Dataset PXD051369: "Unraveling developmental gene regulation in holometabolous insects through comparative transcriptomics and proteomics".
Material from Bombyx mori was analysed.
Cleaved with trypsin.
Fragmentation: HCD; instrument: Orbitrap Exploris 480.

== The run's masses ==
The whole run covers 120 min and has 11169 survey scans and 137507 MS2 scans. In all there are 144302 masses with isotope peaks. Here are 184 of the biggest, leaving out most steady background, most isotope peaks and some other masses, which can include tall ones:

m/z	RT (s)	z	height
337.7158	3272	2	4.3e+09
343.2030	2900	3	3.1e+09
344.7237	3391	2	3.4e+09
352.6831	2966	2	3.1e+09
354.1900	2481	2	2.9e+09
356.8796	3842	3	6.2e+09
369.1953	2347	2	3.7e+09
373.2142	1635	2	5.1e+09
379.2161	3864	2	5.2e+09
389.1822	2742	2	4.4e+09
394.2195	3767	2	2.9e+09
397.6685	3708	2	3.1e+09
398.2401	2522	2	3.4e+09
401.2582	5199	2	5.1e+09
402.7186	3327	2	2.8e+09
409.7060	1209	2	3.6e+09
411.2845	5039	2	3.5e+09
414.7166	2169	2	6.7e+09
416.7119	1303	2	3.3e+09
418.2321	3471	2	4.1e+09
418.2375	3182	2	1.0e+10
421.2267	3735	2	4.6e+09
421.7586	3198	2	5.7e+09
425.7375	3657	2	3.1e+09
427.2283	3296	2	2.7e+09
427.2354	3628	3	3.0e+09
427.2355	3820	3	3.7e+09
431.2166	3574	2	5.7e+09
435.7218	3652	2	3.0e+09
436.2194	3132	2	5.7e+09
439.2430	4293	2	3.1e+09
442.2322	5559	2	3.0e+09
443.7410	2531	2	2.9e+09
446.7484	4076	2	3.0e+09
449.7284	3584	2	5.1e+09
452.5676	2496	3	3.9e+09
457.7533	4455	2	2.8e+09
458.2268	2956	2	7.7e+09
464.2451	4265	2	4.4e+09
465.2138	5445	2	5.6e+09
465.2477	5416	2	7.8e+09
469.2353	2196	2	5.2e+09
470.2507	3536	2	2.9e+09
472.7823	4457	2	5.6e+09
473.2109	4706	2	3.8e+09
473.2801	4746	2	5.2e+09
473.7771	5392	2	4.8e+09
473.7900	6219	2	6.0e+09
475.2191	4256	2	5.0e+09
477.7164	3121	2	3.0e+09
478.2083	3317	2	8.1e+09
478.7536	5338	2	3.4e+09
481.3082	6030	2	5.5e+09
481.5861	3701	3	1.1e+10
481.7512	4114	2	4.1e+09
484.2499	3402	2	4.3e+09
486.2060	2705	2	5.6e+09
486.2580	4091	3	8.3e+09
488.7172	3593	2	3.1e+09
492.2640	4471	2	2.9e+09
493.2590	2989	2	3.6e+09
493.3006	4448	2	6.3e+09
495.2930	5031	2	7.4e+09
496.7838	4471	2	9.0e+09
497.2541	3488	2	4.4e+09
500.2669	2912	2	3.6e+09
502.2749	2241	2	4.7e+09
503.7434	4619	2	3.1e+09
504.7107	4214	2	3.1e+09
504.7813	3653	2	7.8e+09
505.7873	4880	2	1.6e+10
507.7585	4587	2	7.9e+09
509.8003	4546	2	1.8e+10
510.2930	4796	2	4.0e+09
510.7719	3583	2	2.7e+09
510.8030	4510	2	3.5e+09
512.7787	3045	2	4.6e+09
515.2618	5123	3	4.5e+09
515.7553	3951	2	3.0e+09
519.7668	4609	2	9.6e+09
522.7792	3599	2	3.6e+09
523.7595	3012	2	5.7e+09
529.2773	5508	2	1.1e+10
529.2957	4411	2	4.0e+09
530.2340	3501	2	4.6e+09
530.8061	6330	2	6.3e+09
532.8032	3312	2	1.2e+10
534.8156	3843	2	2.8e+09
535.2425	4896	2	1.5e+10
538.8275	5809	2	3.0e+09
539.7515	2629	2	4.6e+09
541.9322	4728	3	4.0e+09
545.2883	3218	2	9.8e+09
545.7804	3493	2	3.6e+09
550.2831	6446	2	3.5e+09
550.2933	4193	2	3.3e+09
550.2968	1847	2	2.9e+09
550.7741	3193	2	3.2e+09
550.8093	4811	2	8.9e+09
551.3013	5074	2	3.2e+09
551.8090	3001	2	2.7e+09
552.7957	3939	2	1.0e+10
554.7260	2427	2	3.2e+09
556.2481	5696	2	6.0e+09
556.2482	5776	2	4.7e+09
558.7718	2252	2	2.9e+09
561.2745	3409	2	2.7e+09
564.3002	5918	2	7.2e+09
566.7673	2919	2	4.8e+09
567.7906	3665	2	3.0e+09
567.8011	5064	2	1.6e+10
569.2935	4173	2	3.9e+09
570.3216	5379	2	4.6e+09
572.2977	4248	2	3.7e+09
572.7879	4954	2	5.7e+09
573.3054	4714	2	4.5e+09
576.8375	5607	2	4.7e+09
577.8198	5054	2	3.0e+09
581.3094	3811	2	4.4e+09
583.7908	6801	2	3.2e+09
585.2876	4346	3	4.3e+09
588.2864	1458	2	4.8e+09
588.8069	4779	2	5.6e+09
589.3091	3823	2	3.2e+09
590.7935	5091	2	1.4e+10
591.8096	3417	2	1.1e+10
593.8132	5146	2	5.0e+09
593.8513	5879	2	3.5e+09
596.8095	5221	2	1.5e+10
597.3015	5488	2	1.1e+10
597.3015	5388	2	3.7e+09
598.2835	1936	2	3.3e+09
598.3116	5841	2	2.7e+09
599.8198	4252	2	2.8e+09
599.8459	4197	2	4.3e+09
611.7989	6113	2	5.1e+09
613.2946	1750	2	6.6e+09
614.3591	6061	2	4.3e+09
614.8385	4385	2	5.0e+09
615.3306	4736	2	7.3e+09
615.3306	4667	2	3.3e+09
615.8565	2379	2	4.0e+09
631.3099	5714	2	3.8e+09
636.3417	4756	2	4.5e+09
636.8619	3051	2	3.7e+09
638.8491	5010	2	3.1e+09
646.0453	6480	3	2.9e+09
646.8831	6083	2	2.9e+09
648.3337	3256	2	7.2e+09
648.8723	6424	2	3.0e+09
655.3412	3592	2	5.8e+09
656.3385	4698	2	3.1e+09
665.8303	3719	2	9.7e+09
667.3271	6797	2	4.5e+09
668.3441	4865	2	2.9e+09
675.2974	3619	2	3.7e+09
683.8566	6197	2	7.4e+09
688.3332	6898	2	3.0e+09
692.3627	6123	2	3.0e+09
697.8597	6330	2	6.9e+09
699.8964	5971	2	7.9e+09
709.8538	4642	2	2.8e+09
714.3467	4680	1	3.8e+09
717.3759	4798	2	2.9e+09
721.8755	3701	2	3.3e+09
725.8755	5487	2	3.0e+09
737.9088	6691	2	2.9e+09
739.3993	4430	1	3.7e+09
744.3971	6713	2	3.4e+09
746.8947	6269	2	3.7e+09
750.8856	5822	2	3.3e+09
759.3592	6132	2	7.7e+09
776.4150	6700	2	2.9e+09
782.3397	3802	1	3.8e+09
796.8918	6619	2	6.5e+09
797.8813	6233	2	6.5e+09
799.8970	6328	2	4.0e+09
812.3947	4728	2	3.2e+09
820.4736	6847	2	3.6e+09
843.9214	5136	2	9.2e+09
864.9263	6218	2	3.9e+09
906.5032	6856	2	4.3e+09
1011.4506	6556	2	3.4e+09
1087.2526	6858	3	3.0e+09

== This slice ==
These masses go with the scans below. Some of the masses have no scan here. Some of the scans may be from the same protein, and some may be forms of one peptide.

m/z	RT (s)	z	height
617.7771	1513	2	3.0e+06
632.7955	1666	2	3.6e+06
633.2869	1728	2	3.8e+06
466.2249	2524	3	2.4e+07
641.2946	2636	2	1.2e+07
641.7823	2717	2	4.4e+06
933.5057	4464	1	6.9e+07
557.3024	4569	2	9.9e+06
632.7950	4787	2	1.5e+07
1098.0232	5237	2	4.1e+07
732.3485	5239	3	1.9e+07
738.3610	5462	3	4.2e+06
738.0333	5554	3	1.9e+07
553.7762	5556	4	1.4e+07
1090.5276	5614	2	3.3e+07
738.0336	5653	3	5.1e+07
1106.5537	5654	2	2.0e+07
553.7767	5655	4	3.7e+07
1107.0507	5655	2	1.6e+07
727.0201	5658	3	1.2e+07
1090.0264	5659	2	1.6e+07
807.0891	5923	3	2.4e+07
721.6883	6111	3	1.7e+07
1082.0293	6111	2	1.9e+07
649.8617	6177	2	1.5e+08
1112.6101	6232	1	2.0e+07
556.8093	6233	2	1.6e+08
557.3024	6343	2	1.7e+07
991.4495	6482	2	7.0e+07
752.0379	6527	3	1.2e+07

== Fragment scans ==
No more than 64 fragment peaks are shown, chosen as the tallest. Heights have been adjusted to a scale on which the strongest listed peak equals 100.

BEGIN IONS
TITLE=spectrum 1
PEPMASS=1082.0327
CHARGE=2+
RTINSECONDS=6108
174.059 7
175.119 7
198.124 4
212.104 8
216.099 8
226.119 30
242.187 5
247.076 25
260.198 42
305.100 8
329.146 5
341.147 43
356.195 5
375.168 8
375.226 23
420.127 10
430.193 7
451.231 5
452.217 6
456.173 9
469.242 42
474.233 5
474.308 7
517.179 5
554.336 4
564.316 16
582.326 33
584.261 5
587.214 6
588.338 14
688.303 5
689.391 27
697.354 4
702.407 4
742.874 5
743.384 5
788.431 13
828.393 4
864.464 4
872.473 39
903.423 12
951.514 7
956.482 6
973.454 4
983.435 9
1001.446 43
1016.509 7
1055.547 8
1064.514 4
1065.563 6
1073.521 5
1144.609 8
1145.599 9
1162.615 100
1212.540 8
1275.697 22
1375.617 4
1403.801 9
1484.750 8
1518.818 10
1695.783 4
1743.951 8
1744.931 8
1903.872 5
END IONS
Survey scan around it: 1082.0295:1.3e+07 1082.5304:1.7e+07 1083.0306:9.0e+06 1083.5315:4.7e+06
Ions assigned: y2 +LK at 260.20, y3 +D at 375.23, y5 +NV at 588.34, y6 +T at 689.39, y8 +YV at 951.51, y9 +N at 1065.56, y10 +P at 1162.62, y11 +L at 1275.70, y12 +K at 1403.80, y12++ at 702.41, y13 +D at 1518.82, y15 +PQ at 1743.95, y15++ at 872.47, b1 +[+42.0106]-M at 174.06, b2 +M at 305.10, b3 +D at 420.13, b4 +P at 517.18, b8 at 1001.45, b10 +PN at 1212.54, b11 +Y at 1375.62, b11++ at 688.30, b16 at 1903.87, y2-H2O at 242.19, y10-H2O at 1144.61, y10-NH3 at 1145.60, b8-H2O at 983.44, a8 at 973.45, p-NH3++ at 1073.52, int. PQ-CO at 198.12, int. PN at 212.10, int. TN at 216.10, int. PQ at 226.12, int. MD at 247.08, int. NVD at 329.15, int. DPQ at 341.15, int. PNY at 375.17, int. TNVD at 430.19, int. DPQD at 456.17, int. PQDK at 469.24, int. PQDKL at 582.33
Ranking:
1) [+42.0106]-MMDPQDKLPNYVTNVDLK (99%)
Source protein: Paralytic peptide binding protein 2 (PPBP2, B5BSX5)

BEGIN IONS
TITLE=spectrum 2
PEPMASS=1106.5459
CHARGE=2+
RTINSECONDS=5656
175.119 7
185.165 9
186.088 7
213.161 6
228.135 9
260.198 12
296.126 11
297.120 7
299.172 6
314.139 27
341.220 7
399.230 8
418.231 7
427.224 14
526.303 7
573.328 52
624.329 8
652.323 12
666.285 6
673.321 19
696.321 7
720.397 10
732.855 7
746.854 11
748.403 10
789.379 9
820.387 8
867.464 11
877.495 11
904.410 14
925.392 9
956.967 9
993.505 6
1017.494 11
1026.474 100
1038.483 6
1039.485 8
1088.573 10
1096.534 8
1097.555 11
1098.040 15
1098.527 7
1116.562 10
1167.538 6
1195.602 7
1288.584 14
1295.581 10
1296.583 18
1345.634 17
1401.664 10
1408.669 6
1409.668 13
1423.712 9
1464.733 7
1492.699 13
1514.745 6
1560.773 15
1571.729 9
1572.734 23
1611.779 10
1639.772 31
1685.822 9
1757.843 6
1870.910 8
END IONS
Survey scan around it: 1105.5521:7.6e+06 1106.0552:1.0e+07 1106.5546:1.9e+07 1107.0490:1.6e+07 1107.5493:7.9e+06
Ions assigned: y2 +IK at 260.20, y5 +PSE at 573.33, y6 +F at 720.40, y7 +F at 867.46, y9 +ND at 1096.53, y10 +V at 1195.60, y12 +DI at 1423.71, y13 +H at 1560.77, y17++ at 956.97, b6 at 652.32, b7 +H at 789.38, b8 +D at 904.41, b9 +I at 1017.49, b10 +V at 1116.56, b12 +ND at 1345.63, b12++ at 673.32, b13 +F at 1492.70, b13++ at 746.85, b14 +F at 1639.77, b14++ at 820.39, a6 at 624.33, a10 at 1088.57, a14 at 1611.78, p-NH3++ at 1098.04, int. IV-CO at 185.17, int. IV at 213.16
Ranking:
1) LWSAGHHDIVNDFFPSEIK (99%)
Source protein: a variant or close relative of Paralytic peptide binding protein 2 (PPBP2, B5BSX5)

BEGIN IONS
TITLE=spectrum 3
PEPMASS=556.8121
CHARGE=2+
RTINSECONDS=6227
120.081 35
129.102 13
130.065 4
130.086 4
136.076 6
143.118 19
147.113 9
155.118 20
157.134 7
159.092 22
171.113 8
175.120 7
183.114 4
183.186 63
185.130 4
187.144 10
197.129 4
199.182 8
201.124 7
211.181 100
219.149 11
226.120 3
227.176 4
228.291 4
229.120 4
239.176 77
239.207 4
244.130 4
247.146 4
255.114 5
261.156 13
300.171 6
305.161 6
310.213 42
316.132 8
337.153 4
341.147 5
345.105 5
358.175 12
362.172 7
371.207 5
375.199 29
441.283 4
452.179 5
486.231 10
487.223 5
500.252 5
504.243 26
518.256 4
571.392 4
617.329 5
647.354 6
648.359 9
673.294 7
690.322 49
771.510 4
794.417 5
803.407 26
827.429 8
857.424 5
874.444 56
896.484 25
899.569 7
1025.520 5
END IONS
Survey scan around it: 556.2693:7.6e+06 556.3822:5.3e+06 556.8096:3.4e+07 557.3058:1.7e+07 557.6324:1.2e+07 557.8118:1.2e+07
Ions assigned: y1 +K at 147.11, y2 +N at 261.16, y3 +N at 375.20, y4 +E at 504.24, y5 +W at 690.32, b2 +LI at 227.18, y1-H2O at 129.10, y1-NH3 at 130.09, y2-NH3 at 244.13, y3-NH3 at 358.18, y4-H2O at 486.23, y5-NH3 at 673.29, y5-NH3++ at 337.15, a2 at 199.18, int. IPV at 310.21, immonium W at 159.09
Ranking:
1) LIPVWENNK (99%)
Source protein: a variant or close relative of Paralytic peptide binding protein 2 (PPBP2, B5BSX5)

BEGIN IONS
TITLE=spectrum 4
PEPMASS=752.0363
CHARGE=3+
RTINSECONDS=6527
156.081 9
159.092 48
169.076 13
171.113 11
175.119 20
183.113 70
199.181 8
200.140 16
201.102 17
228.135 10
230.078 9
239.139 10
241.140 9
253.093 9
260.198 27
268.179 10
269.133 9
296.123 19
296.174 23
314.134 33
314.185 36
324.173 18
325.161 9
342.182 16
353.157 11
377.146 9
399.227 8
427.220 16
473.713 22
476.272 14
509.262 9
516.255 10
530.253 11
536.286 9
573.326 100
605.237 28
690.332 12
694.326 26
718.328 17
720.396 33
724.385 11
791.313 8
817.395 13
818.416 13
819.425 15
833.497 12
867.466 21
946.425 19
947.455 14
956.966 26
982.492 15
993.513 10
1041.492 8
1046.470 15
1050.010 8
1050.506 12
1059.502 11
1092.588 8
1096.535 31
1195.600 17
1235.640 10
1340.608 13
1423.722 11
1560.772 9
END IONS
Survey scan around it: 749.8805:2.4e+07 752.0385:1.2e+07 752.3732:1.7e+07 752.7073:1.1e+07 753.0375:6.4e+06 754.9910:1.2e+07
Against scan 2, the neutral mass is about 42.01 Da heavier. Shared peaks include that scan's y5, y6, y7, y9, y10, y12, y13 and y17++. Moved by the same mass: that scan's b6 to 694.33, b8 to 946.43, b9 to 1059.50.
Ions assigned: y2 +IK at 260.20, y4 +SE at 476.27, y5 +P at 573.33, y6 +F at 720.40, y7 +F at 867.47, y8 +D at 982.49, y9 +N at 1096.54, y10 +V at 1195.60, y12 +DI at 1423.72, y13 +H at 1560.77, y17++ at 956.97, y18++ +W at 1050.01, b2 +[+42.0106]-LW at 342.18, b6 at 694.33, b8 +HD at 946.43, b8++ at 473.71, b9 +I at 1059.50, b9++ at 530.25, b2-H2O at 324.17, b9-H2O at 1041.49, a2 at 314.19, int. ND at 230.08, int. HD at 253.09, int. PSE-H2O at 296.12, int. PSE at 314.13, int. SAGH at 353.16, int. NDF at 377.15, int. PSEI at 427.22, immonium W at 159.09, y18++ isotope at 1050.51
Ranking:
1) [+42.0106]-LWSAGHHDIVNDFFPSEIK (85%)
2) another sequence or form (15%)
Source protein: a variant or close relative of Paralytic peptide binding protein 2 (PPBP2, B5BSX5)

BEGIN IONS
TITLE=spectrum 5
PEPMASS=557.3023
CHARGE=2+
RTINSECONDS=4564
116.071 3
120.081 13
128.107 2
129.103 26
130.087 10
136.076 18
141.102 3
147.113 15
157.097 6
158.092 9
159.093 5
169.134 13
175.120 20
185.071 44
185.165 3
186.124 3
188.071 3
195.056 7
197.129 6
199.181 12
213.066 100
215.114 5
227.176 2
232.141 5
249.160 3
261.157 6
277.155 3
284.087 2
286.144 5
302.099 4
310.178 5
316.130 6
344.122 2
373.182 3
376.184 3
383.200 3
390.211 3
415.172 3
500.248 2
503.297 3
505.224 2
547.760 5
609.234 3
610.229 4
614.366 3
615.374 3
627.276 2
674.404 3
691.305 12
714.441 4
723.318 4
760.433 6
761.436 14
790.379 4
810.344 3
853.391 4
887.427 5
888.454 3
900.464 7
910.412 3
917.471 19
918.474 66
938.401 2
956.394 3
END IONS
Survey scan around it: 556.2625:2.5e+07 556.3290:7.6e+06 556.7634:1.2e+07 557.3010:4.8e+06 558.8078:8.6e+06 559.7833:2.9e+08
Compared with scan 3, this peptide measures about 0.98 Da heavier. Shared peaks include scan 3's b2, y1 and y2. Shifted by that mass: that scan's y3 to 376.18, y4 to 505.22, y5 to 691.31.
Ions assigned: y1 +K at 147.11, y2 +N at 261.16, y3 +N[+0.9840] at 376.18, y4 +E at 505.22, y5 +W at 691.31, y6 +V at 790.38, y7 +P at 887.43, b2 +LI at 227.18, y1-H2O at 129.10, y1-NH3 at 130.09, a2 at 199.18, immonium W at 159.09
Ranking:
1) LIPVWEN[+0.9840]NK (80%)
2) LIPVWENN[+0.9840]K (10%)
These differ only in where the modification sits.
Source protein: a variant or close relative of Paralytic peptide binding protein 2 (PPBP2, B5BSX5)

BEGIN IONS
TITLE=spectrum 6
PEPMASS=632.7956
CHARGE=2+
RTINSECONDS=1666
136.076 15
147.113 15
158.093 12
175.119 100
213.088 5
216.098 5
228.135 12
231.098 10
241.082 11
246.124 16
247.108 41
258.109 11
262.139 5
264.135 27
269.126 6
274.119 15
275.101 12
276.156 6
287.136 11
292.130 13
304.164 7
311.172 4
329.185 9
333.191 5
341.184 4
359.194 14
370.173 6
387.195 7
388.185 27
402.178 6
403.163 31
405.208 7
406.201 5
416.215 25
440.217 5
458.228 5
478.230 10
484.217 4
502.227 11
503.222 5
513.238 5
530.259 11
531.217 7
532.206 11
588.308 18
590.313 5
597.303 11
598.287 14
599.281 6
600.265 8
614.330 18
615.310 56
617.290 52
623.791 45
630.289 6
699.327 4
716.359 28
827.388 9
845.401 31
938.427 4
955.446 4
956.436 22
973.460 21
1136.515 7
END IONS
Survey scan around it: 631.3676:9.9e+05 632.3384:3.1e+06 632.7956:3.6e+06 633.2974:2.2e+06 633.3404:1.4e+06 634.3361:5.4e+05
Ions assigned: y1 +K at 147.11, y2 +D at 262.14, y3 +P at 359.19, y4 +G at 416.22, y5 +N at 530.26, y6 +S at 617.29, y7 +V at 716.36, y8 +E at 845.40, y9 +Q at 973.46, y10 +Y at 1136.52, b2 +QY at 292.13, y3-H2O at 341.18, y6-H2O at 599.28, y6-NH3 at 600.27, y7-NH3 at 699.33, y8-H2O at 827.39, y9-H2O at 955.45, y9-NH3 at 956.44, y9-H2O++ at 478.23, b2-H2O at 274.12, b2-NH3 at 275.10, b3-H2O at 402.18, b3-NH3 at 403.16, b4-H2O at 531.22, b4-NH3 at 532.21, b5-H2O at 630.29, a2 at 264.14, p-H2O++ at 623.79, int. PD at 213.09, int. QE at 258.11, int. NGP at 269.13, immonium Y at 136.08
Ranking:
1) QYQEVSNGPDK (99%)
Source protein: a variant or close relative of Paralytic peptide binding protein 2 (PPBP2, B5BSX5)

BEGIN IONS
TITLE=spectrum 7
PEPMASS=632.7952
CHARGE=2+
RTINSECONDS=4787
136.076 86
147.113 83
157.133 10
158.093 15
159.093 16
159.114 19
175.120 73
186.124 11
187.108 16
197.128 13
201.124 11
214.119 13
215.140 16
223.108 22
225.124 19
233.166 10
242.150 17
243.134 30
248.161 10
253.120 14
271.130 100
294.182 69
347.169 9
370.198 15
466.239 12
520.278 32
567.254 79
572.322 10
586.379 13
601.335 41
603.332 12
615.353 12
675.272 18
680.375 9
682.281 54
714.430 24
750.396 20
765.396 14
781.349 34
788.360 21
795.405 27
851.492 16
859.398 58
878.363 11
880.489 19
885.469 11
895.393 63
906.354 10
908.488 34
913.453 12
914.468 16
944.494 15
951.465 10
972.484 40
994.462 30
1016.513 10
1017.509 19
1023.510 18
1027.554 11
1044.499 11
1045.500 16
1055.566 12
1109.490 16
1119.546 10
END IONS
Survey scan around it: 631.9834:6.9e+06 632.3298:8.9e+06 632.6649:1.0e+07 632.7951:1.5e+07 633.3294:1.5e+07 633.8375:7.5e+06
Ions assigned: y1 +R at 175.12, y3 +GD at 347.17, y5 +GY at 567.25, y6 +D at 682.28, y7 +V at 781.35, y8 +N at 895.39, y9 +V at 994.46, y10 +D at 1109.49, b2 +[+42.0106]-LD at 271.13, b3 +V at 370.20, y1-NH3 at 158.09, y8-NH3 at 878.36, b2-H2O at 253.12, a2 at 243.13, immonium Y at 136.08
Ranking:
1) [+42.0106]-LDVNVDGYGDR (85%)
2) another sequence or form (15%)
Source protein: a variant or close relative of Paralytic peptide binding protein 2 (PPBP2, B5BSX5)

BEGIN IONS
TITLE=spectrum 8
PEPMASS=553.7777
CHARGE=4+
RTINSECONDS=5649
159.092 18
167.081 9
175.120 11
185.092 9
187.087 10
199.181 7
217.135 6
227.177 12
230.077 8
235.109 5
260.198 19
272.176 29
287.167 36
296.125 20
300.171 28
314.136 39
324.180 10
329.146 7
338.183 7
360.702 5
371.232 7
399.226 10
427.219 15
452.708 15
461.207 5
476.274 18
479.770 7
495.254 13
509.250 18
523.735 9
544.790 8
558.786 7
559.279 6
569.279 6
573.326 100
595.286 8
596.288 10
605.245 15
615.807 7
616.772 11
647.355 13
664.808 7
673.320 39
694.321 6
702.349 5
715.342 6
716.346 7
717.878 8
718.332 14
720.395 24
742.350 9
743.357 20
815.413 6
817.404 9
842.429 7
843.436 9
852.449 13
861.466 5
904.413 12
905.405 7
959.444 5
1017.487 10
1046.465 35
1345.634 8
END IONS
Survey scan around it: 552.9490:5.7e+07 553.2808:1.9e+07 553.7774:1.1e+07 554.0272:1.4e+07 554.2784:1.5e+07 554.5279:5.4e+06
Same neutral mass as scan 2, at another charge and at about the same time. The peaks in common include that scan's b8, b9, b12, b12++, y2, y5 and y6.
Ions assigned: y2 +IK at 260.20, y4 +SE at 476.27, y5 +P at 573.33, y5++ at 287.17, y6 +F at 720.40, y6++ at 360.70, b2 +LW at 300.17, b8 at 904.41, b8++ at 452.71, b9 +I at 1017.49, b9++ at 509.25, b10++ +V at 558.79, b11++ +N at 615.81, b12 +D at 1345.63, b12++ at 673.32, y3-H2O at 371.23, b12-NH3++ at 664.81, a2 at 272.18, int. PS-H2O at 167.08, int. PS at 185.09, int. ND at 230.08, int. PSE-H2O at 296.13, int. PSE at 314.14, int. VND at 329.15, int. PSEI at 427.22, int. FPSE at 461.21, immonium W at 159.09
Ranking:
1) LWSAGHHDIVNDFFPSEIK (99%)
Source protein: a variant or close relative of Paralytic peptide binding protein 2 (PPBP2, B5BSX5)

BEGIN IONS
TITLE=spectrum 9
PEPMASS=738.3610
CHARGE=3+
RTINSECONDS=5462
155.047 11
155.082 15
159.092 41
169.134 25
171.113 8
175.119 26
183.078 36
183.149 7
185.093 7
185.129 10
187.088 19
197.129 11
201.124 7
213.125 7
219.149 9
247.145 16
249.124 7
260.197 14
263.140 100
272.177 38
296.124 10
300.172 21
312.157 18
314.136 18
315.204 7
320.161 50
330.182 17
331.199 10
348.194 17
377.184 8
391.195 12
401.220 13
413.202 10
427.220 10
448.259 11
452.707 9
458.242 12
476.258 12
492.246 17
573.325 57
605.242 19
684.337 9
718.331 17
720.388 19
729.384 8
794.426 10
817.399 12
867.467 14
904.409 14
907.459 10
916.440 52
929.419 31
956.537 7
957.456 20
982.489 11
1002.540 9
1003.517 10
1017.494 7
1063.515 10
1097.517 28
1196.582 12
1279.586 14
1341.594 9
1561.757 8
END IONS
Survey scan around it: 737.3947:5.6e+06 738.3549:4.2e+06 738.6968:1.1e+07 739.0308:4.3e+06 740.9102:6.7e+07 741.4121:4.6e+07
Compared with scan 8, this peptide measures about 0.98 Da heavier. Recurring here: that scan's b2, b8, b8++, b9, y2, y5 and y6.
Ions assigned: y2 +IK at 260.20, y5 +PSE at 573.33, y6 +F at 720.39, y7 +F at 867.47, y8 +D at 982.49, y9 +N[+0.9840] at 1097.52, y10 +V at 1196.58, y13 +HDI at 1561.76, y17++ at 957.46, b2 +LW at 300.17, b4 +SA at 458.24, b8 at 904.41, b8++ at 452.71, b9 +I at 1017.49, a2 at 272.18, int. PSE-H2O at 296.12, int. PSE at 314.14, int. PSEI at 427.22, immonium W at 159.09
Ranking:
1) LWSAGHHDIVN[+0.9840]DFFPSEIK (99%)
Source protein: a variant or close relative of Paralytic peptide binding protein 2 (PPBP2, B5BSX5)

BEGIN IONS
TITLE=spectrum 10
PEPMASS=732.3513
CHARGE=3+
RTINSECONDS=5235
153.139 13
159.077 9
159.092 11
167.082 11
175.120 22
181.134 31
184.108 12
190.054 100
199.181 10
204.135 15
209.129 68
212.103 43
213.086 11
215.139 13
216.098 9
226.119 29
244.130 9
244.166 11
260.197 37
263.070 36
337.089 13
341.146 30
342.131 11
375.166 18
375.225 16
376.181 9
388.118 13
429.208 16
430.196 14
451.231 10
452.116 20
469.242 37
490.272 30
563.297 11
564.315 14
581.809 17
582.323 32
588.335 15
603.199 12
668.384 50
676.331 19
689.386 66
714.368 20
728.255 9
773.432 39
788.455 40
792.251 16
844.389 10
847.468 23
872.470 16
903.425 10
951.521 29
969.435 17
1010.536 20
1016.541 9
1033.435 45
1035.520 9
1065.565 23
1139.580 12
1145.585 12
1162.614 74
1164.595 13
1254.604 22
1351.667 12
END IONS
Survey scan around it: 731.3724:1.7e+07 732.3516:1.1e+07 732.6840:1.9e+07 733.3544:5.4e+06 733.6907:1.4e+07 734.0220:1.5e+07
Relative to scan 1, this peptide measures about 31.98 Da heavier. Shared peaks include scan 1's y2, y3, y5, y6, y8, y9, y10 and y15++. Moved by the same mass: scan 1's b2 to 337.09, b3 to 452.12, b8 to 1033.44.
Ions assigned: y2 +LK at 260.20, y3 +D at 375.23, y5 +NV at 588.34, y6 +T at 689.39, y7 +V at 788.46, y8 +Y at 951.52, y9 +N at 1065.57, y10 +P at 1162.61, y10++ at 581.81, y15++ at 872.47, b1 +[+42.0106]-M[+15.9949] at 190.05, b2 +M[+15.9949] at 337.09, b3 +D at 452.12, b6 +PQD at 792.25, b8 +KL at 1033.44, y10-NH3 at 1145.59, b3-CH4SO at 388.12, b6-CH4SO at 728.26, b8-CH4SO at 969.44, int. DPQ at 341.15, int. PNY at 375.17, int. TNVD at 430.20, int. PQDK at 469.24, int. PQDKL at 582.32
Ranking:
1) [+42.0106]-M[+15.9949]M[+15.9949]DPQDKLPNYVTNVDLK (99%)
Source protein: Paralytic peptide binding protein 2 (PPBP2, B5BSX5)
Probably mixed in: IPDEYGYLEPIR [z=2] - y1 at 175.12, y7 at 847.47, y8 at 1010.54, y9 at 1139.58, y10 at 1254.60

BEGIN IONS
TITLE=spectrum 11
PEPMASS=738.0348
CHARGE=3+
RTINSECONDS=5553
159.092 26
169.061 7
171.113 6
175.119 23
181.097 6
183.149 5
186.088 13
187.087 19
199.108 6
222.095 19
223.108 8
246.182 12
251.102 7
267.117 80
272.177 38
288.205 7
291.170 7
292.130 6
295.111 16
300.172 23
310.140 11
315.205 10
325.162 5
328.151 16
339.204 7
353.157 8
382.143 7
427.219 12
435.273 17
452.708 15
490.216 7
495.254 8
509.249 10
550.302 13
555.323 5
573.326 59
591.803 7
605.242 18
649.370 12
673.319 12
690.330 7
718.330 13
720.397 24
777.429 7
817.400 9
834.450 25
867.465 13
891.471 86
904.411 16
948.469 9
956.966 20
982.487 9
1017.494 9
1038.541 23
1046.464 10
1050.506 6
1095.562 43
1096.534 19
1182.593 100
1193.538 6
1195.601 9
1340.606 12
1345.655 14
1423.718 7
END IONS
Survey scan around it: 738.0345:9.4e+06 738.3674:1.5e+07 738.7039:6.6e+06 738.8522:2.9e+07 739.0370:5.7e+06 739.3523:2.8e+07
The same neutral mass as scan 8, at another charge, but 2 min earlier. The peaks in common include that scan's b2, b8, b8++, b9, b9++, b12++, y5 and y6.
Ions assigned: y5 at 573.33, y6 +F at 720.40, y7 +F at 867.47, y8 +D at 982.49, y9 +N at 1096.53, y10 +V at 1195.60, y12 +DI at 1423.72, y17++ at 956.97, b2 +LW at 300.17, b8 at 904.41, b8++ at 452.71, b9 +I at 1017.49, b9++ at 509.25, b12++ +VND at 673.32, a2 at 272.18, int. SAGH at 353.16, int. PSEI at 427.22, immonium W at 159.09
Ranking:
1) LWSAGHHDIVNDFFPSEIK (99%)
Source protein: a variant or close relative of Paralytic peptide binding protein 2 (PPBP2, B5BSX5)
Probably mixed in: MYSGFGGQVDFIR [z=2] - y1 at 175.12, y2 at 288.21, b2 at 295.11, b3 at 382.14, y3 at 435.27, y4 at 550.30, y5 at 649.37, y6 at 777.43, y7 at 834.45, y8 at 891.47, y9 at 1038.54, y10 at 1095.56, y11 at 1182.59, y12 at 1345.66

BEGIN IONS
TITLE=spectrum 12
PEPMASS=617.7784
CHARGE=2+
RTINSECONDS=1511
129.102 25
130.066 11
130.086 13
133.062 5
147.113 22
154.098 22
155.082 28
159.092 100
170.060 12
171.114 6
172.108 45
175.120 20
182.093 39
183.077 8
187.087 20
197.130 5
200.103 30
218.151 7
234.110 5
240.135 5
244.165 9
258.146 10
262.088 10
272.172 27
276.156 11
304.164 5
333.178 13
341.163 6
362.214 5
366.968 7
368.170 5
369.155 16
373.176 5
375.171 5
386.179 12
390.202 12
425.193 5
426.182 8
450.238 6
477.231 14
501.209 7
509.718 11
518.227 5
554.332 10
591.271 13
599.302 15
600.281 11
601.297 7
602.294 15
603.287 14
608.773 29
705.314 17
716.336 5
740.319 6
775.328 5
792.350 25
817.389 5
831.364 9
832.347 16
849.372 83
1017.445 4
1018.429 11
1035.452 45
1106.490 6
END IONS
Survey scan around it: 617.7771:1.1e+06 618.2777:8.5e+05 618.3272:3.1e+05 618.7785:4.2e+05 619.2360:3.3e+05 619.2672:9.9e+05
Ions assigned: y1 +K at 147.11, y2 +E at 276.16, y3 +N at 390.20, y4 +S at 477.23, y5 +N at 591.27, y6 +N at 705.31, y7 +S at 792.35, y8 +G at 849.37, y8++ at 425.19, y9 +W at 1035.45, y9++ at 518.23, y10 +A at 1106.49, b2 +QA at 200.10, b3 +W at 386.18, y1-H2O at 129.10, y1-NH3 at 130.09, y2-H2O at 258.15, y3-NH3 at 373.18, y7-NH3 at 775.33, y8-H2O at 831.36, y8-NH3 at 832.35, y9-H2O at 1017.45, y9-NH3 at 1018.43, y9-NH3++ at 509.72, b2-H2O at 182.09, b2-NH3 at 183.08, b3-H2O at 368.17, b3-NH3 at 369.16, b4-NH3 at 426.18, b7-H2O at 740.32, a2 at 172.11, p-H2O++ at 608.77, immonium W at 159.09
Ranking:
1) QAWGSNNSNEK (99%)
Source protein: a variant or close relative of Paralytic peptide binding protein 2 (PPBP2, B5BSX5)

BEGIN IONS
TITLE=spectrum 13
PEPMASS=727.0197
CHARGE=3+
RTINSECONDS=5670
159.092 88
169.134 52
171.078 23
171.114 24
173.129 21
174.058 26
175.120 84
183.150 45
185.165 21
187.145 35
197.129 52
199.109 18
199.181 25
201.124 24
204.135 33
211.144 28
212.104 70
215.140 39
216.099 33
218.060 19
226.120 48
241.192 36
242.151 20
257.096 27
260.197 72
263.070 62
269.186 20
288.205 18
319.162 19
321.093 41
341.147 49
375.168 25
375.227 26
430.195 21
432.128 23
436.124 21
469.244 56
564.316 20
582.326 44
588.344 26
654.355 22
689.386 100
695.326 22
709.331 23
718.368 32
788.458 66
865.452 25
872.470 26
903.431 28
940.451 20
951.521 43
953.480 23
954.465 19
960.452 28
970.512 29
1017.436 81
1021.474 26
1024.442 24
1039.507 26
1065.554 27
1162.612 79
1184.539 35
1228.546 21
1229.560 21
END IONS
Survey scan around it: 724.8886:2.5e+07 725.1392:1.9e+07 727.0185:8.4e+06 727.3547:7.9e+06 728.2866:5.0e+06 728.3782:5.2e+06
Compared with scan 10, the neutral mass is about 15.99 Da lighter. The peaks in common include that scan's y3, y5, y6, y7, y8, y9, y10 and y15++. Shifted by that mass: that scan's b1 to 174.06, b2 to 321.09, b3 to 436.12, b8 to 1017.44.
Ions assigned: y2 +LK at 260.20, y3 +D at 375.23, y5 +NV at 588.34, y6 +T at 689.39, y7 +V at 788.46, y8 +Y at 951.52, y9 +N at 1065.55, y10 +P at 1162.61, y15++ at 872.47, b1 +[+42.0106]-M at 174.06, b2 +M[+15.9949] at 321.09, b3 +D at 436.12, b8 at 1017.44, b10 +PN at 1228.55, b2-CH4SO at 257.10, int. DPQ at 341.15, int. PNY at 375.17, int. TNVD at 430.20, int. PQDK at 469.24, int. PQDKL at 582.33, b10 isotope at 1229.56
Ranking:
1) [+42.0106]-MM[+15.9949]DPQDKLPNYVTNVDLK (85%)
2) [+42.0106]-M[+15.9949]MDPQDKLPNYVTNVDLK (10%)
These differ only in where the modification sits.
Source protein: Paralytic peptide binding protein 2 (PPBP2, B5BSX5)

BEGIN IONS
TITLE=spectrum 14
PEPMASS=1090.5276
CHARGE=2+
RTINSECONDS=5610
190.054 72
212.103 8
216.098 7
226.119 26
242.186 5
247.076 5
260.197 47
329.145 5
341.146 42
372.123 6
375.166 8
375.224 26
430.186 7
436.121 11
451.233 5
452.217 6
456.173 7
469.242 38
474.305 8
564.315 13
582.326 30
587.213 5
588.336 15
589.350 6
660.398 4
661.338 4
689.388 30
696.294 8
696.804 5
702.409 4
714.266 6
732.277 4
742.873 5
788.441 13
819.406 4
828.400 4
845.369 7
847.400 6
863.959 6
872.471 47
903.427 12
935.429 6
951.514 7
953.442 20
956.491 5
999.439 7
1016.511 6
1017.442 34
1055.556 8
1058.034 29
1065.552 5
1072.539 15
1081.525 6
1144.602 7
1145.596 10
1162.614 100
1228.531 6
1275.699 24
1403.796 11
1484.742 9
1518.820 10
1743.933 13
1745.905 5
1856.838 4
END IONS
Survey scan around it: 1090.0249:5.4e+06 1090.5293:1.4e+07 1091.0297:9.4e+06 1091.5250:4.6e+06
Relative to scan 13, this peptide measures about 1.00 Da heavier. The peaks in common include scan 13's y2, y3, y5, y6, y8, y9, y10 and y15++.
Ions assigned: y2 +LK at 260.20, y3 +D at 375.22, y5 +NV at 588.34, y6 +T at 689.39, y8 +YV at 951.51, y9 +N at 1065.55, y10 +P at 1162.61, y11 +L at 1275.70, y12 +K at 1403.80, y12++ at 702.41, y13 +D at 1518.82, y15 +PQ at 1743.93, y15++ at 872.47, b11++ at 696.80, b15++ at 903.43, y2-H2O at 242.19, y10-H2O at 1144.60, y10-NH3 at 1145.60, y15-NH3++ at 863.96, b14-NH3++ at 845.37, p-H2O++ at 1081.53, int. PN at 212.10, int. TN at 216.10, int. PQ at 226.12, int. MD at 247.08, int. NVD at 329.15, int. DPQ at 341.15, int. PNY at 375.17, int. DPQD at 456.17, int. PQDK at 469.24, int. PQDKL at 582.33
Ranking:
1) [+43.0058]-M[+15.9949]MDPQDKLPNYVTNVDLK (65%)
2) [+43.0058]-MM[+15.9949]DPQDKLPNYVTNVDLK (20%)
These differ only in where the modification sits.
Source protein: Paralytic peptide binding protein 2 (PPBP2, B5BSX5)

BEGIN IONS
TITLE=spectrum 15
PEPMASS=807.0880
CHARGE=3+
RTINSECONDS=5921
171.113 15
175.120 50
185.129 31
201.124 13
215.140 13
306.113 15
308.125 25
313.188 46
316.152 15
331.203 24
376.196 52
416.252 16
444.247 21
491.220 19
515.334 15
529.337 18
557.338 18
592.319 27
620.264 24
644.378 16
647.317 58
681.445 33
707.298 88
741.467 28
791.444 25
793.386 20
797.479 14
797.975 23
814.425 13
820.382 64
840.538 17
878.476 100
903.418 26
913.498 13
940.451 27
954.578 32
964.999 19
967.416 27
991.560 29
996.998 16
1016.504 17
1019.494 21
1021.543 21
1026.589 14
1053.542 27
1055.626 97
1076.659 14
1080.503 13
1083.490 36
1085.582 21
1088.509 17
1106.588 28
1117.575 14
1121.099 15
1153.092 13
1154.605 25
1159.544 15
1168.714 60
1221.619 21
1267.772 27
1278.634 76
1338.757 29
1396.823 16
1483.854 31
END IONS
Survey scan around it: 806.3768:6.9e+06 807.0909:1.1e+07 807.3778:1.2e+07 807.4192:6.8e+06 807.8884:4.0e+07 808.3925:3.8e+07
Ions assigned: none
Ranking: not identified

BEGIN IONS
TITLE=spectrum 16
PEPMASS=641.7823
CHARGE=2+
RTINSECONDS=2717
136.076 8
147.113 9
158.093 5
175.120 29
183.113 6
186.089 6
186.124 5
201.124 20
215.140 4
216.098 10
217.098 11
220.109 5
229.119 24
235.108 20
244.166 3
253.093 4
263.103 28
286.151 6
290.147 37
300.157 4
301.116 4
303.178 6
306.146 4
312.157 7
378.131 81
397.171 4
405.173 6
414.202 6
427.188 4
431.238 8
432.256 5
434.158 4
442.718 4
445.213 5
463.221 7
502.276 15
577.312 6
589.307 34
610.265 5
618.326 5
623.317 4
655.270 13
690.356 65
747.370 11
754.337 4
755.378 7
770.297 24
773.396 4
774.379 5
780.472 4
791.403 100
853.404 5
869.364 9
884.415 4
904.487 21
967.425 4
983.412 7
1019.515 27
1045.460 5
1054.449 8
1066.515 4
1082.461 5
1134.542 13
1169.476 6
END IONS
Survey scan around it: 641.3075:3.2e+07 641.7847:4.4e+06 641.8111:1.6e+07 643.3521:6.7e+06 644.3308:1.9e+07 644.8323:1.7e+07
Ions assigned: y1 +R at 175.12, y2 +D at 290.15, y3 +N[+0.9840] at 405.17, y5 +SY at 655.27, y6 +D at 770.30, y7 +V at 869.36, y8 +N at 983.41, y9 +A at 1054.45, y10 +D at 1169.48, b2 +LD at 229.12, b3 +A at 300.16, b4 +N at 414.20, y1-NH3 at 158.09, b4-NH3 at 397.17, a2 at 201.12, int. DAN at 301.12, immonium Y at 136.08
Ranking:
1) LDANVDSYN[+0.9840]DR (99%)
Source protein: a variant or close relative of Paralytic peptide binding protein 2 (PPBP2, B5BSX5)

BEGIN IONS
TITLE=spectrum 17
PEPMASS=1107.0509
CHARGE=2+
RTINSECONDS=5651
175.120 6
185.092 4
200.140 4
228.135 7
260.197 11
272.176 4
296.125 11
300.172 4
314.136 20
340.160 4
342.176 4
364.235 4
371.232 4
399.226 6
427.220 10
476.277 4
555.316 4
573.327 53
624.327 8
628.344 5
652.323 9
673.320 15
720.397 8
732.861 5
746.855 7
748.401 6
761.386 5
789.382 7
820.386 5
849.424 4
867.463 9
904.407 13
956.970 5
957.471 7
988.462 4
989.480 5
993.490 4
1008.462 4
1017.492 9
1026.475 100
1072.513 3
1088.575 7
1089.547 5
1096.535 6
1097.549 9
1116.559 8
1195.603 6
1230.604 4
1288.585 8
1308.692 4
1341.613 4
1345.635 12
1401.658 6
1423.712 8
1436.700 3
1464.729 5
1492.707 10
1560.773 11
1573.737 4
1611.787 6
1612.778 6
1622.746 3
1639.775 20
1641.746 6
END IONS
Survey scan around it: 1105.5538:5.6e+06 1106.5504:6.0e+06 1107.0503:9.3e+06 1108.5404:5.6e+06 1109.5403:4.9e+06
Ions assigned: y2 +IK at 260.20, y4 +SE at 476.28, y5 +P at 573.33, y6 +F at 720.40, y7 +F at 867.46, y9 +ND at 1096.54, y10 +V at 1195.60, y11 +I at 1308.69, y12 +D at 1423.71, y13 +H at 1560.77, y14++ +H at 849.42, y17++ +SAG at 956.97, b2 +LW at 300.17, b6 at 652.32, b7 +H at 789.38, b8 +D at 904.41, b9 +I at 1017.49, b10 +V at 1116.56, b11 +N at 1230.60, b12 +D at 1345.64, b12++ at 673.32, b13 +F at 1492.71, b13++ at 746.86, b14 +F at 1639.78, b14++ at 820.39, y3-H2O at 371.23, y5-H2O at 555.32, b14-NH3 at 1622.75, a2 at 272.18, a6 at 624.33, a7 at 761.39, a10 at 1088.58, p-H2O++ at 1097.55, int. PS at 185.09, int. PSE-H2O at 296.13, int. PSE at 314.14, int. PSEI at 427.22, y17++ isotope at 957.47
Ranking:
1) LWSAGHHDIVNDFFPSEIK picked at isotope +1 (99%)
Source protein: a variant or close relative of Paralytic peptide binding protein 2 (PPBP2, B5BSX5)

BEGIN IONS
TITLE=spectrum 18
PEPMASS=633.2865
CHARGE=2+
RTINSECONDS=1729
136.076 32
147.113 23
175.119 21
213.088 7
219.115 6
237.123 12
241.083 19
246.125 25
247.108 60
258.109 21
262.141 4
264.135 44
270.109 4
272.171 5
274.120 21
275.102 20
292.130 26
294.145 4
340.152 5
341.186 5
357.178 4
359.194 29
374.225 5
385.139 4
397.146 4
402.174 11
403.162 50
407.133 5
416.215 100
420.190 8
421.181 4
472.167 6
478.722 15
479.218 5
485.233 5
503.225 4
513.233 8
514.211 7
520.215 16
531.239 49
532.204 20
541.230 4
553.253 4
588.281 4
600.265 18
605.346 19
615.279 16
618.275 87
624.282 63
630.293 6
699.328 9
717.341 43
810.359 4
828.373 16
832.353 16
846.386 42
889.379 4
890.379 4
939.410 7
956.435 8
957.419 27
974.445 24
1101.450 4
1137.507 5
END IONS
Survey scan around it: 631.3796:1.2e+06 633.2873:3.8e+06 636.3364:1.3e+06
Against scan 6, the neutral mass is about 0.98 Da heavier. Recurring here: that scan's b2, y1, y2, y3 and y4. Shifted by that mass: scan 6's y5 to 531.24, y6 to 618.28, y7 to 717.34, y8 to 846.39, y9 to 974.45.
Ions assigned: y1 +K at 147.11, y2 +D at 262.14, y3 +P at 359.19, y4 +G at 416.22, y5 +N[+0.9840] at 531.24, y6 +S at 618.28, y7 +V at 717.34, y8 +E at 846.39, y9 +Q at 974.45, y10 +Y at 1137.51, b2 +QY at 292.13, b3 +Q at 420.19, y3-H2O at 341.19, y5-H2O at 513.23, y5-NH3 at 514.21, y6-H2O at 600.27, y7-H2O at 699.33, y8-H2O at 828.37, y9-H2O at 956.44, y9-NH3 at 957.42, y9-H2O++ at 478.72, y9-NH3++ at 479.22, b2-H2O at 274.12, b2-NH3 at 275.10, b3-H2O at 402.17, b3-NH3 at 403.16, b4-NH3 at 532.20, b5-H2O at 630.29, b7-H2O at 832.35, b8-H2O at 889.38, b10-H2O at 1101.45, a2 at 264.14, p-H2O++ at 624.28, int. PD at 213.09, int. QE at 258.11, int. N[+0.9840]GP at 270.11, int. QEV at 357.18, int. N[+0.9840]GPD at 385.14, immonium Y at 136.08, b8-H2O isotope at 890.38
Ranking:
1) QYQEVSN[+0.9840]GPDK (99%)
Source protein: a variant or close relative of Paralytic peptide binding protein 2 (PPBP2, B5BSX5)

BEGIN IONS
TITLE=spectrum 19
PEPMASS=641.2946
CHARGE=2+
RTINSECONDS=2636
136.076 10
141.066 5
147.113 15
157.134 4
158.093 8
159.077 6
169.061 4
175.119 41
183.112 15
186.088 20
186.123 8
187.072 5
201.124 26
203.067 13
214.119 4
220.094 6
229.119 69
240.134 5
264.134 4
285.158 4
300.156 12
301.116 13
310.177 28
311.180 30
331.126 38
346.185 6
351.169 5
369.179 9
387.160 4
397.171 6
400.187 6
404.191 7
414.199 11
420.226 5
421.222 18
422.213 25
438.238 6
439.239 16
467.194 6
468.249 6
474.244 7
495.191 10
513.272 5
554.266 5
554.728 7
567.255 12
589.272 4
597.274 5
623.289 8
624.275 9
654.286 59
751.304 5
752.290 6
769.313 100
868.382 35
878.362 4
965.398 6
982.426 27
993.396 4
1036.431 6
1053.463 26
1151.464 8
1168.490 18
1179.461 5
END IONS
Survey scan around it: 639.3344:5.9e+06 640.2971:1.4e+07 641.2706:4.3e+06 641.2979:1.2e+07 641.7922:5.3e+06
Against scan 16, the neutral mass is about 0.98 Da lighter. The peaks in common include that scan's b2, b3, b4 and y1. Moved by the same mass: that scan's y3 to 404.19, y5 to 654.29, y6 to 769.31, y7 to 868.38, y8 to 982.43.
Ions assigned: y1 +R at 175.12, y3 +ND at 404.19, y4 +Y at 567.26, y5 +S at 654.29, y6 +D at 769.31, y7 +V at 868.38, y8 +N at 982.43, y9 +A at 1053.46, y10 +D at 1168.49, b2 +LD at 229.12, b3 +A at 300.16, b4 +N at 414.20, b5 +V at 513.27, y1-NH3 at 158.09, y3-NH3 at 387.16, y6-H2O at 751.30, y6-NH3 at 752.29, y8-NH3 at 965.40, y9-NH3 at 1036.43, y10-NH3 at 1151.46, b4-NH3 at 397.17, a2 at 201.12, int. DA-CO at 159.08, int. AN at 186.09, int. NV-CO at 186.12, int. DA at 187.07, int. DS at 203.07, int. NV at 214.12, int. ANV at 285.16, int. DAN at 301.12, int. DANV at 400.19, immonium Y at 136.08
Ranking:
1) LDANVDSYNDR (90%)
Source protein: a variant or close relative of Paralytic peptide binding protein 2 (PPBP2, B5BSX5)

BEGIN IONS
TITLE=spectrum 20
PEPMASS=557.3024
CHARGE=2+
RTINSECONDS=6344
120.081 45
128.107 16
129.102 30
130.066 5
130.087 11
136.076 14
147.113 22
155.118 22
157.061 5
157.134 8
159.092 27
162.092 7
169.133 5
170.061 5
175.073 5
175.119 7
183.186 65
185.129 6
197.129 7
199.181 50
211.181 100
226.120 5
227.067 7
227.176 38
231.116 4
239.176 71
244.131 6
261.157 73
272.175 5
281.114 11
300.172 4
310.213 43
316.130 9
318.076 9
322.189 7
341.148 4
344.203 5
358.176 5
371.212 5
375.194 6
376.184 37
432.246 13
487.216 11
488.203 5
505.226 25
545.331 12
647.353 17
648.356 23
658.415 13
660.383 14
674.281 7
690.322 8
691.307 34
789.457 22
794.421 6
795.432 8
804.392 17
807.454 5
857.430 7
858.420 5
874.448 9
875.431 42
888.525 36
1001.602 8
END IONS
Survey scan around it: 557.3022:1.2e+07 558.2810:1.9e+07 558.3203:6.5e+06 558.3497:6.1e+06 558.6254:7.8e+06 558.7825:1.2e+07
Compared with scan 3, the neutral mass is about 0.98 Da heavier. Shared peaks include scan 3's b2, y1 and y2. Moved by the same mass: that scan's y3 to 376.18, y4 to 505.23, y5 to 691.31.
Ions assigned: y1 +K at 147.11, y2 +N at 261.16, y3 +N[+0.9840] at 376.18, y4 +E at 505.23, y5 +W at 691.31, b2 +LI at 227.18, y1-H2O at 129.10, y1-NH3 at 130.09, y2-NH3 at 244.13, y3-H2O at 358.18, y4-H2O at 487.22, y4-NH3 at 488.20, y5-NH3 at 674.28, a2 at 199.18, int. IPV at 310.21, immonium W at 159.09
Ranking:
1) LIPVWEN[+0.9840]NK (95%)
Source protein: a variant or close relative of Paralytic peptide binding protein 2 (PPBP2, B5BSX5)

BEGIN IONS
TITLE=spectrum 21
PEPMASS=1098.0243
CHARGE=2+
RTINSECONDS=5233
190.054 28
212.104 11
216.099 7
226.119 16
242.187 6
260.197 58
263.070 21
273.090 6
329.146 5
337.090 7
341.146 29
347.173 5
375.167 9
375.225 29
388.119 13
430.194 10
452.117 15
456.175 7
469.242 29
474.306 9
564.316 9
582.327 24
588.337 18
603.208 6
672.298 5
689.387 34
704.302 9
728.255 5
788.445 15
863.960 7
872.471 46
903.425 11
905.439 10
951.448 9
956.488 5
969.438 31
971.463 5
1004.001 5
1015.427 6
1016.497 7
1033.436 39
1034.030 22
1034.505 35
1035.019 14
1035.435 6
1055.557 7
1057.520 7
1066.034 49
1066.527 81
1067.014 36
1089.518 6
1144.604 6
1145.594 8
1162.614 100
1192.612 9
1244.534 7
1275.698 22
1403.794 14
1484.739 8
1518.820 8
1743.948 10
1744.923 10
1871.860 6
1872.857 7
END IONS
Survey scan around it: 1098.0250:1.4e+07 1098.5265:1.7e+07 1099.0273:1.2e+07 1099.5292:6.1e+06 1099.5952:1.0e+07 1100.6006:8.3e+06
The same neutral mass as scan 10, at another charge and at about the same time. Recurring here: scan 10's b3, b8, y2, y3, y5, y6, y10 and y15++.
Ions assigned: y2 +LK at 260.20, y3 +D at 375.23, y5 +NV at 588.34, y6 +T at 689.39, y10 at 1162.61, y11 +L at 1275.70, y12 +K at 1403.79, y13 +D at 1518.82, y15 +PQ at 1743.95, y15++ at 872.47, b1 +[+42.0106]-M[+15.9949] at 190.05, b2 +M[+15.9949] at 337.09, b3 +D at 452.12, b8 at 1033.44, b10 +PN at 1244.53, b11++ +Y at 704.30, y2-H2O at 242.19, y10-H2O at 1144.60, y10-NH3 at 1145.59, y15-NH3++ at 863.96, b2-CH4SO at 273.09, b3-CH4SO at 388.12, b6-CH4SO at 728.26, b8-CH4SO at 969.44, b8-H2O at 1015.43, b16-CH4SO at 1871.86, p-NH3++ at 1089.52, int. PN at 212.10, int. TN at 216.10, int. PQ at 226.12, int. M[+15.9949]D at 263.07, int. NVD at 329.15, int. DPQ at 341.15, int. PNY at 375.17, int. TNVD at 430.19, int. DPQD at 456.18, int. PQDK at 469.24, int. PQDKL at 582.33, b16-CH4SO isotope at 1872.86
Ranking:
1) [+42.0106]-M[+15.9949]M[+15.9949]DPQDKLPNYVTNVDLK (99%)
Source protein: Paralytic peptide binding protein 2 (PPBP2, B5BSX5)

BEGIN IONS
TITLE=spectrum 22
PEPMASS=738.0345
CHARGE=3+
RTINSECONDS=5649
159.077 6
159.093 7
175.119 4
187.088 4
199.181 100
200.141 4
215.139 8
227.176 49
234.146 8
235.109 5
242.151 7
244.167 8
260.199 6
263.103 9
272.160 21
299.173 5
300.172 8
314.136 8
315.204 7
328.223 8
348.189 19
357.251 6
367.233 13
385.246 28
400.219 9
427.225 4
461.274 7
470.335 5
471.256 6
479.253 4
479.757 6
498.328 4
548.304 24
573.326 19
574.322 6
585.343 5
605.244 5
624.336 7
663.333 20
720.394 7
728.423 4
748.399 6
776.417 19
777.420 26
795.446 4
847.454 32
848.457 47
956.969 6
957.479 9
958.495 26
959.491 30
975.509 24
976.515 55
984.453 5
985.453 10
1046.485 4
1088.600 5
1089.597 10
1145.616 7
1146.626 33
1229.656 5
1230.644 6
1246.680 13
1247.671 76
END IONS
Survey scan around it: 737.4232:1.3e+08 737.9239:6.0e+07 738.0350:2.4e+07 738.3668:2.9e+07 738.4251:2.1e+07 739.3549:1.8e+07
The same neutral mass as scan 8, in a different charge state and at about the same time. The peaks in common include scan 8's b2, y2, y5 and y6.
Ions assigned: y2 +IK at 260.20, y5 +PSE at 573.33, y6 +F at 720.39, y17++ at 956.97, b2 +LW at 300.17, immonium W at 159.09, y17++ isotope at 957.48
Ranking:
1) LWSAGHHDIVNDFFPSEIK (60%)
2) another sequence or form (40%)
Source protein: a variant or close relative of Paralytic peptide binding protein 2 (PPBP2, B5BSX5), if the peptide is right

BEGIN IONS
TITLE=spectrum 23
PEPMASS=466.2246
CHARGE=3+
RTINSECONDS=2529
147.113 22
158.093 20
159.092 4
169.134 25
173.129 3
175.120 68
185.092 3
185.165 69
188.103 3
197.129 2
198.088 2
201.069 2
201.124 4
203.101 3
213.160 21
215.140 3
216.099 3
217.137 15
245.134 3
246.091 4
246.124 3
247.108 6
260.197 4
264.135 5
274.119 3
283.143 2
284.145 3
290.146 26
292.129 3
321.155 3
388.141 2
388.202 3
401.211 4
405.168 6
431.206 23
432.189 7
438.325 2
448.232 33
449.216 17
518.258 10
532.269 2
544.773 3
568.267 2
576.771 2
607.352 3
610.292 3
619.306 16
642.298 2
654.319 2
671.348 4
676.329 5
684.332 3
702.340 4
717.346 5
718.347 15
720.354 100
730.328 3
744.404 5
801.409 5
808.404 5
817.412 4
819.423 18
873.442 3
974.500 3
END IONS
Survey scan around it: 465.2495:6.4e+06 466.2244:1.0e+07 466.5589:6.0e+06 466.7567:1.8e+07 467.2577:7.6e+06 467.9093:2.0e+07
Ions assigned: y1 +K at 147.11, y2 +L at 260.20, y5 +TM[+15.9949]Y at 671.35, y6 +H at 808.40, y9++ +NTE at 576.77, y10++ +M at 642.30, b2 +IM at 245.13, y5-NH3 at 654.32, y6-CH4SO at 744.40, y7-CH4SO at 873.44, y8-CH4SO at 974.50, y9-CH4SO++ at 544.77, y9-NH3++ at 568.27, y10-CH4SO++ at 610.29, a2 at 217.14
Ranking:
1) IMNTEHTM[+15.9949]YLK (90%)
Source protein: a variant or close relative of Paralytic peptide binding protein 2 (PPBP2, B5BSX5)

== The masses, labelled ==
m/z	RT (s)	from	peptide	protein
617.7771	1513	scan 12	QAWGSNNSNEK	a variant or close relative of PPBP2
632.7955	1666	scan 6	QYQEVSNGPDK	a variant or close relative of PPBP2
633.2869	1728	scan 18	QYQEVSN[+0.9840]GPDK	a variant or close relative of PPBP2
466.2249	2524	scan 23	IMNTEHTM[+15.9949]YLK	a variant or close relative of PPBP2
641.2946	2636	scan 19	LDANVDSYNDR	a variant or close relative of PPBP2
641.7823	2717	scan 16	LDANVDSYN[+0.9840]DR	a variant or close relative of PPBP2
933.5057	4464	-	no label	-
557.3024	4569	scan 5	LIPVWEN[+0.9840]NK (site uncertain)	a variant or close relative of PPBP2
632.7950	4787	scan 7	[+42.0106]-LDVNVDGYGDR	a variant or close relative of PPBP2
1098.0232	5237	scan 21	[+42.0106]-M[+15.9949]M[+15.9949]DPQDKLPNYVTNVDLK	PPBP2
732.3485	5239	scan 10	[+42.0106]-M[+15.9949]M[+15.9949]DPQDKLPNYVTNVDLK	PPBP2
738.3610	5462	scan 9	LWSAGHHDIVN[+0.9840]DFFPSEIK	a variant or close relative of PPBP2
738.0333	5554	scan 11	LWSAGHHDIVNDFFPSEIK	a variant or close relative of PPBP2
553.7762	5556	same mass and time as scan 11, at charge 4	LWSAGHHDIVNDFFPSEIK	a variant or close relative of PPBP2
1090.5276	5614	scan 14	[+43.0058]-M[+15.9949]MDPQDKLPNYVTNVDLK (site uncertain)	PPBP2
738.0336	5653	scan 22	LWSAGHHDIVNDFFPSEIK (uncertain)	a variant or close relative of PPBP2, if the peptide is right
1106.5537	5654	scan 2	LWSAGHHDIVNDFFPSEIK	a variant or close relative of PPBP2
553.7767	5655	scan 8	LWSAGHHDIVNDFFPSEIK	a variant or close relative of PPBP2
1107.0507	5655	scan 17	LWSAGHHDIVNDFFPSEIK picked at isotope +1	a variant or close relative of PPBP2
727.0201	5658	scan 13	[+42.0106]-MM[+15.9949]DPQDKLPNYVTNVDLK (site uncertain)	PPBP2
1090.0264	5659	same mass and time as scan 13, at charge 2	[+42.0106]-MM[+15.9949]DPQDKLPNYVTNVDLK (site uncertain)	PPBP2
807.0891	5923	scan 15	no label	-
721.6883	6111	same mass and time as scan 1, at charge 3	[+42.0106]-MMDPQDKLPNYVTNVDLK	PPBP2
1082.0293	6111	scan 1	[+42.0106]-MMDPQDKLPNYVTNVDLK	PPBP2
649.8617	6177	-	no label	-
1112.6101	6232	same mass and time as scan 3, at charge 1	LIPVWENNK	a variant or close relative of PPBP2
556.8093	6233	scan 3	LIPVWENNK	a variant or close relative of PPBP2
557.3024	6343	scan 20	LIPVWEN[+0.9840]NK	a variant or close relative of PPBP2
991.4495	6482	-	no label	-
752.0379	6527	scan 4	[+42.0106]-LWSAGHHDIVNDFFPSEIK	a variant or close relative of PPBP2

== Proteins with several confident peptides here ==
- Scans 1, 2, 3, 4, 5, 6, 7, 8, 9, 10, 11, 12, 13, 14, 16, 17, 18, 19, 20, 21 and 23: 8 peptides of Paralytic peptide binding protein 2 (PPBP2, B5BSX5) or of its close relatives. Scan 22 may belong here too.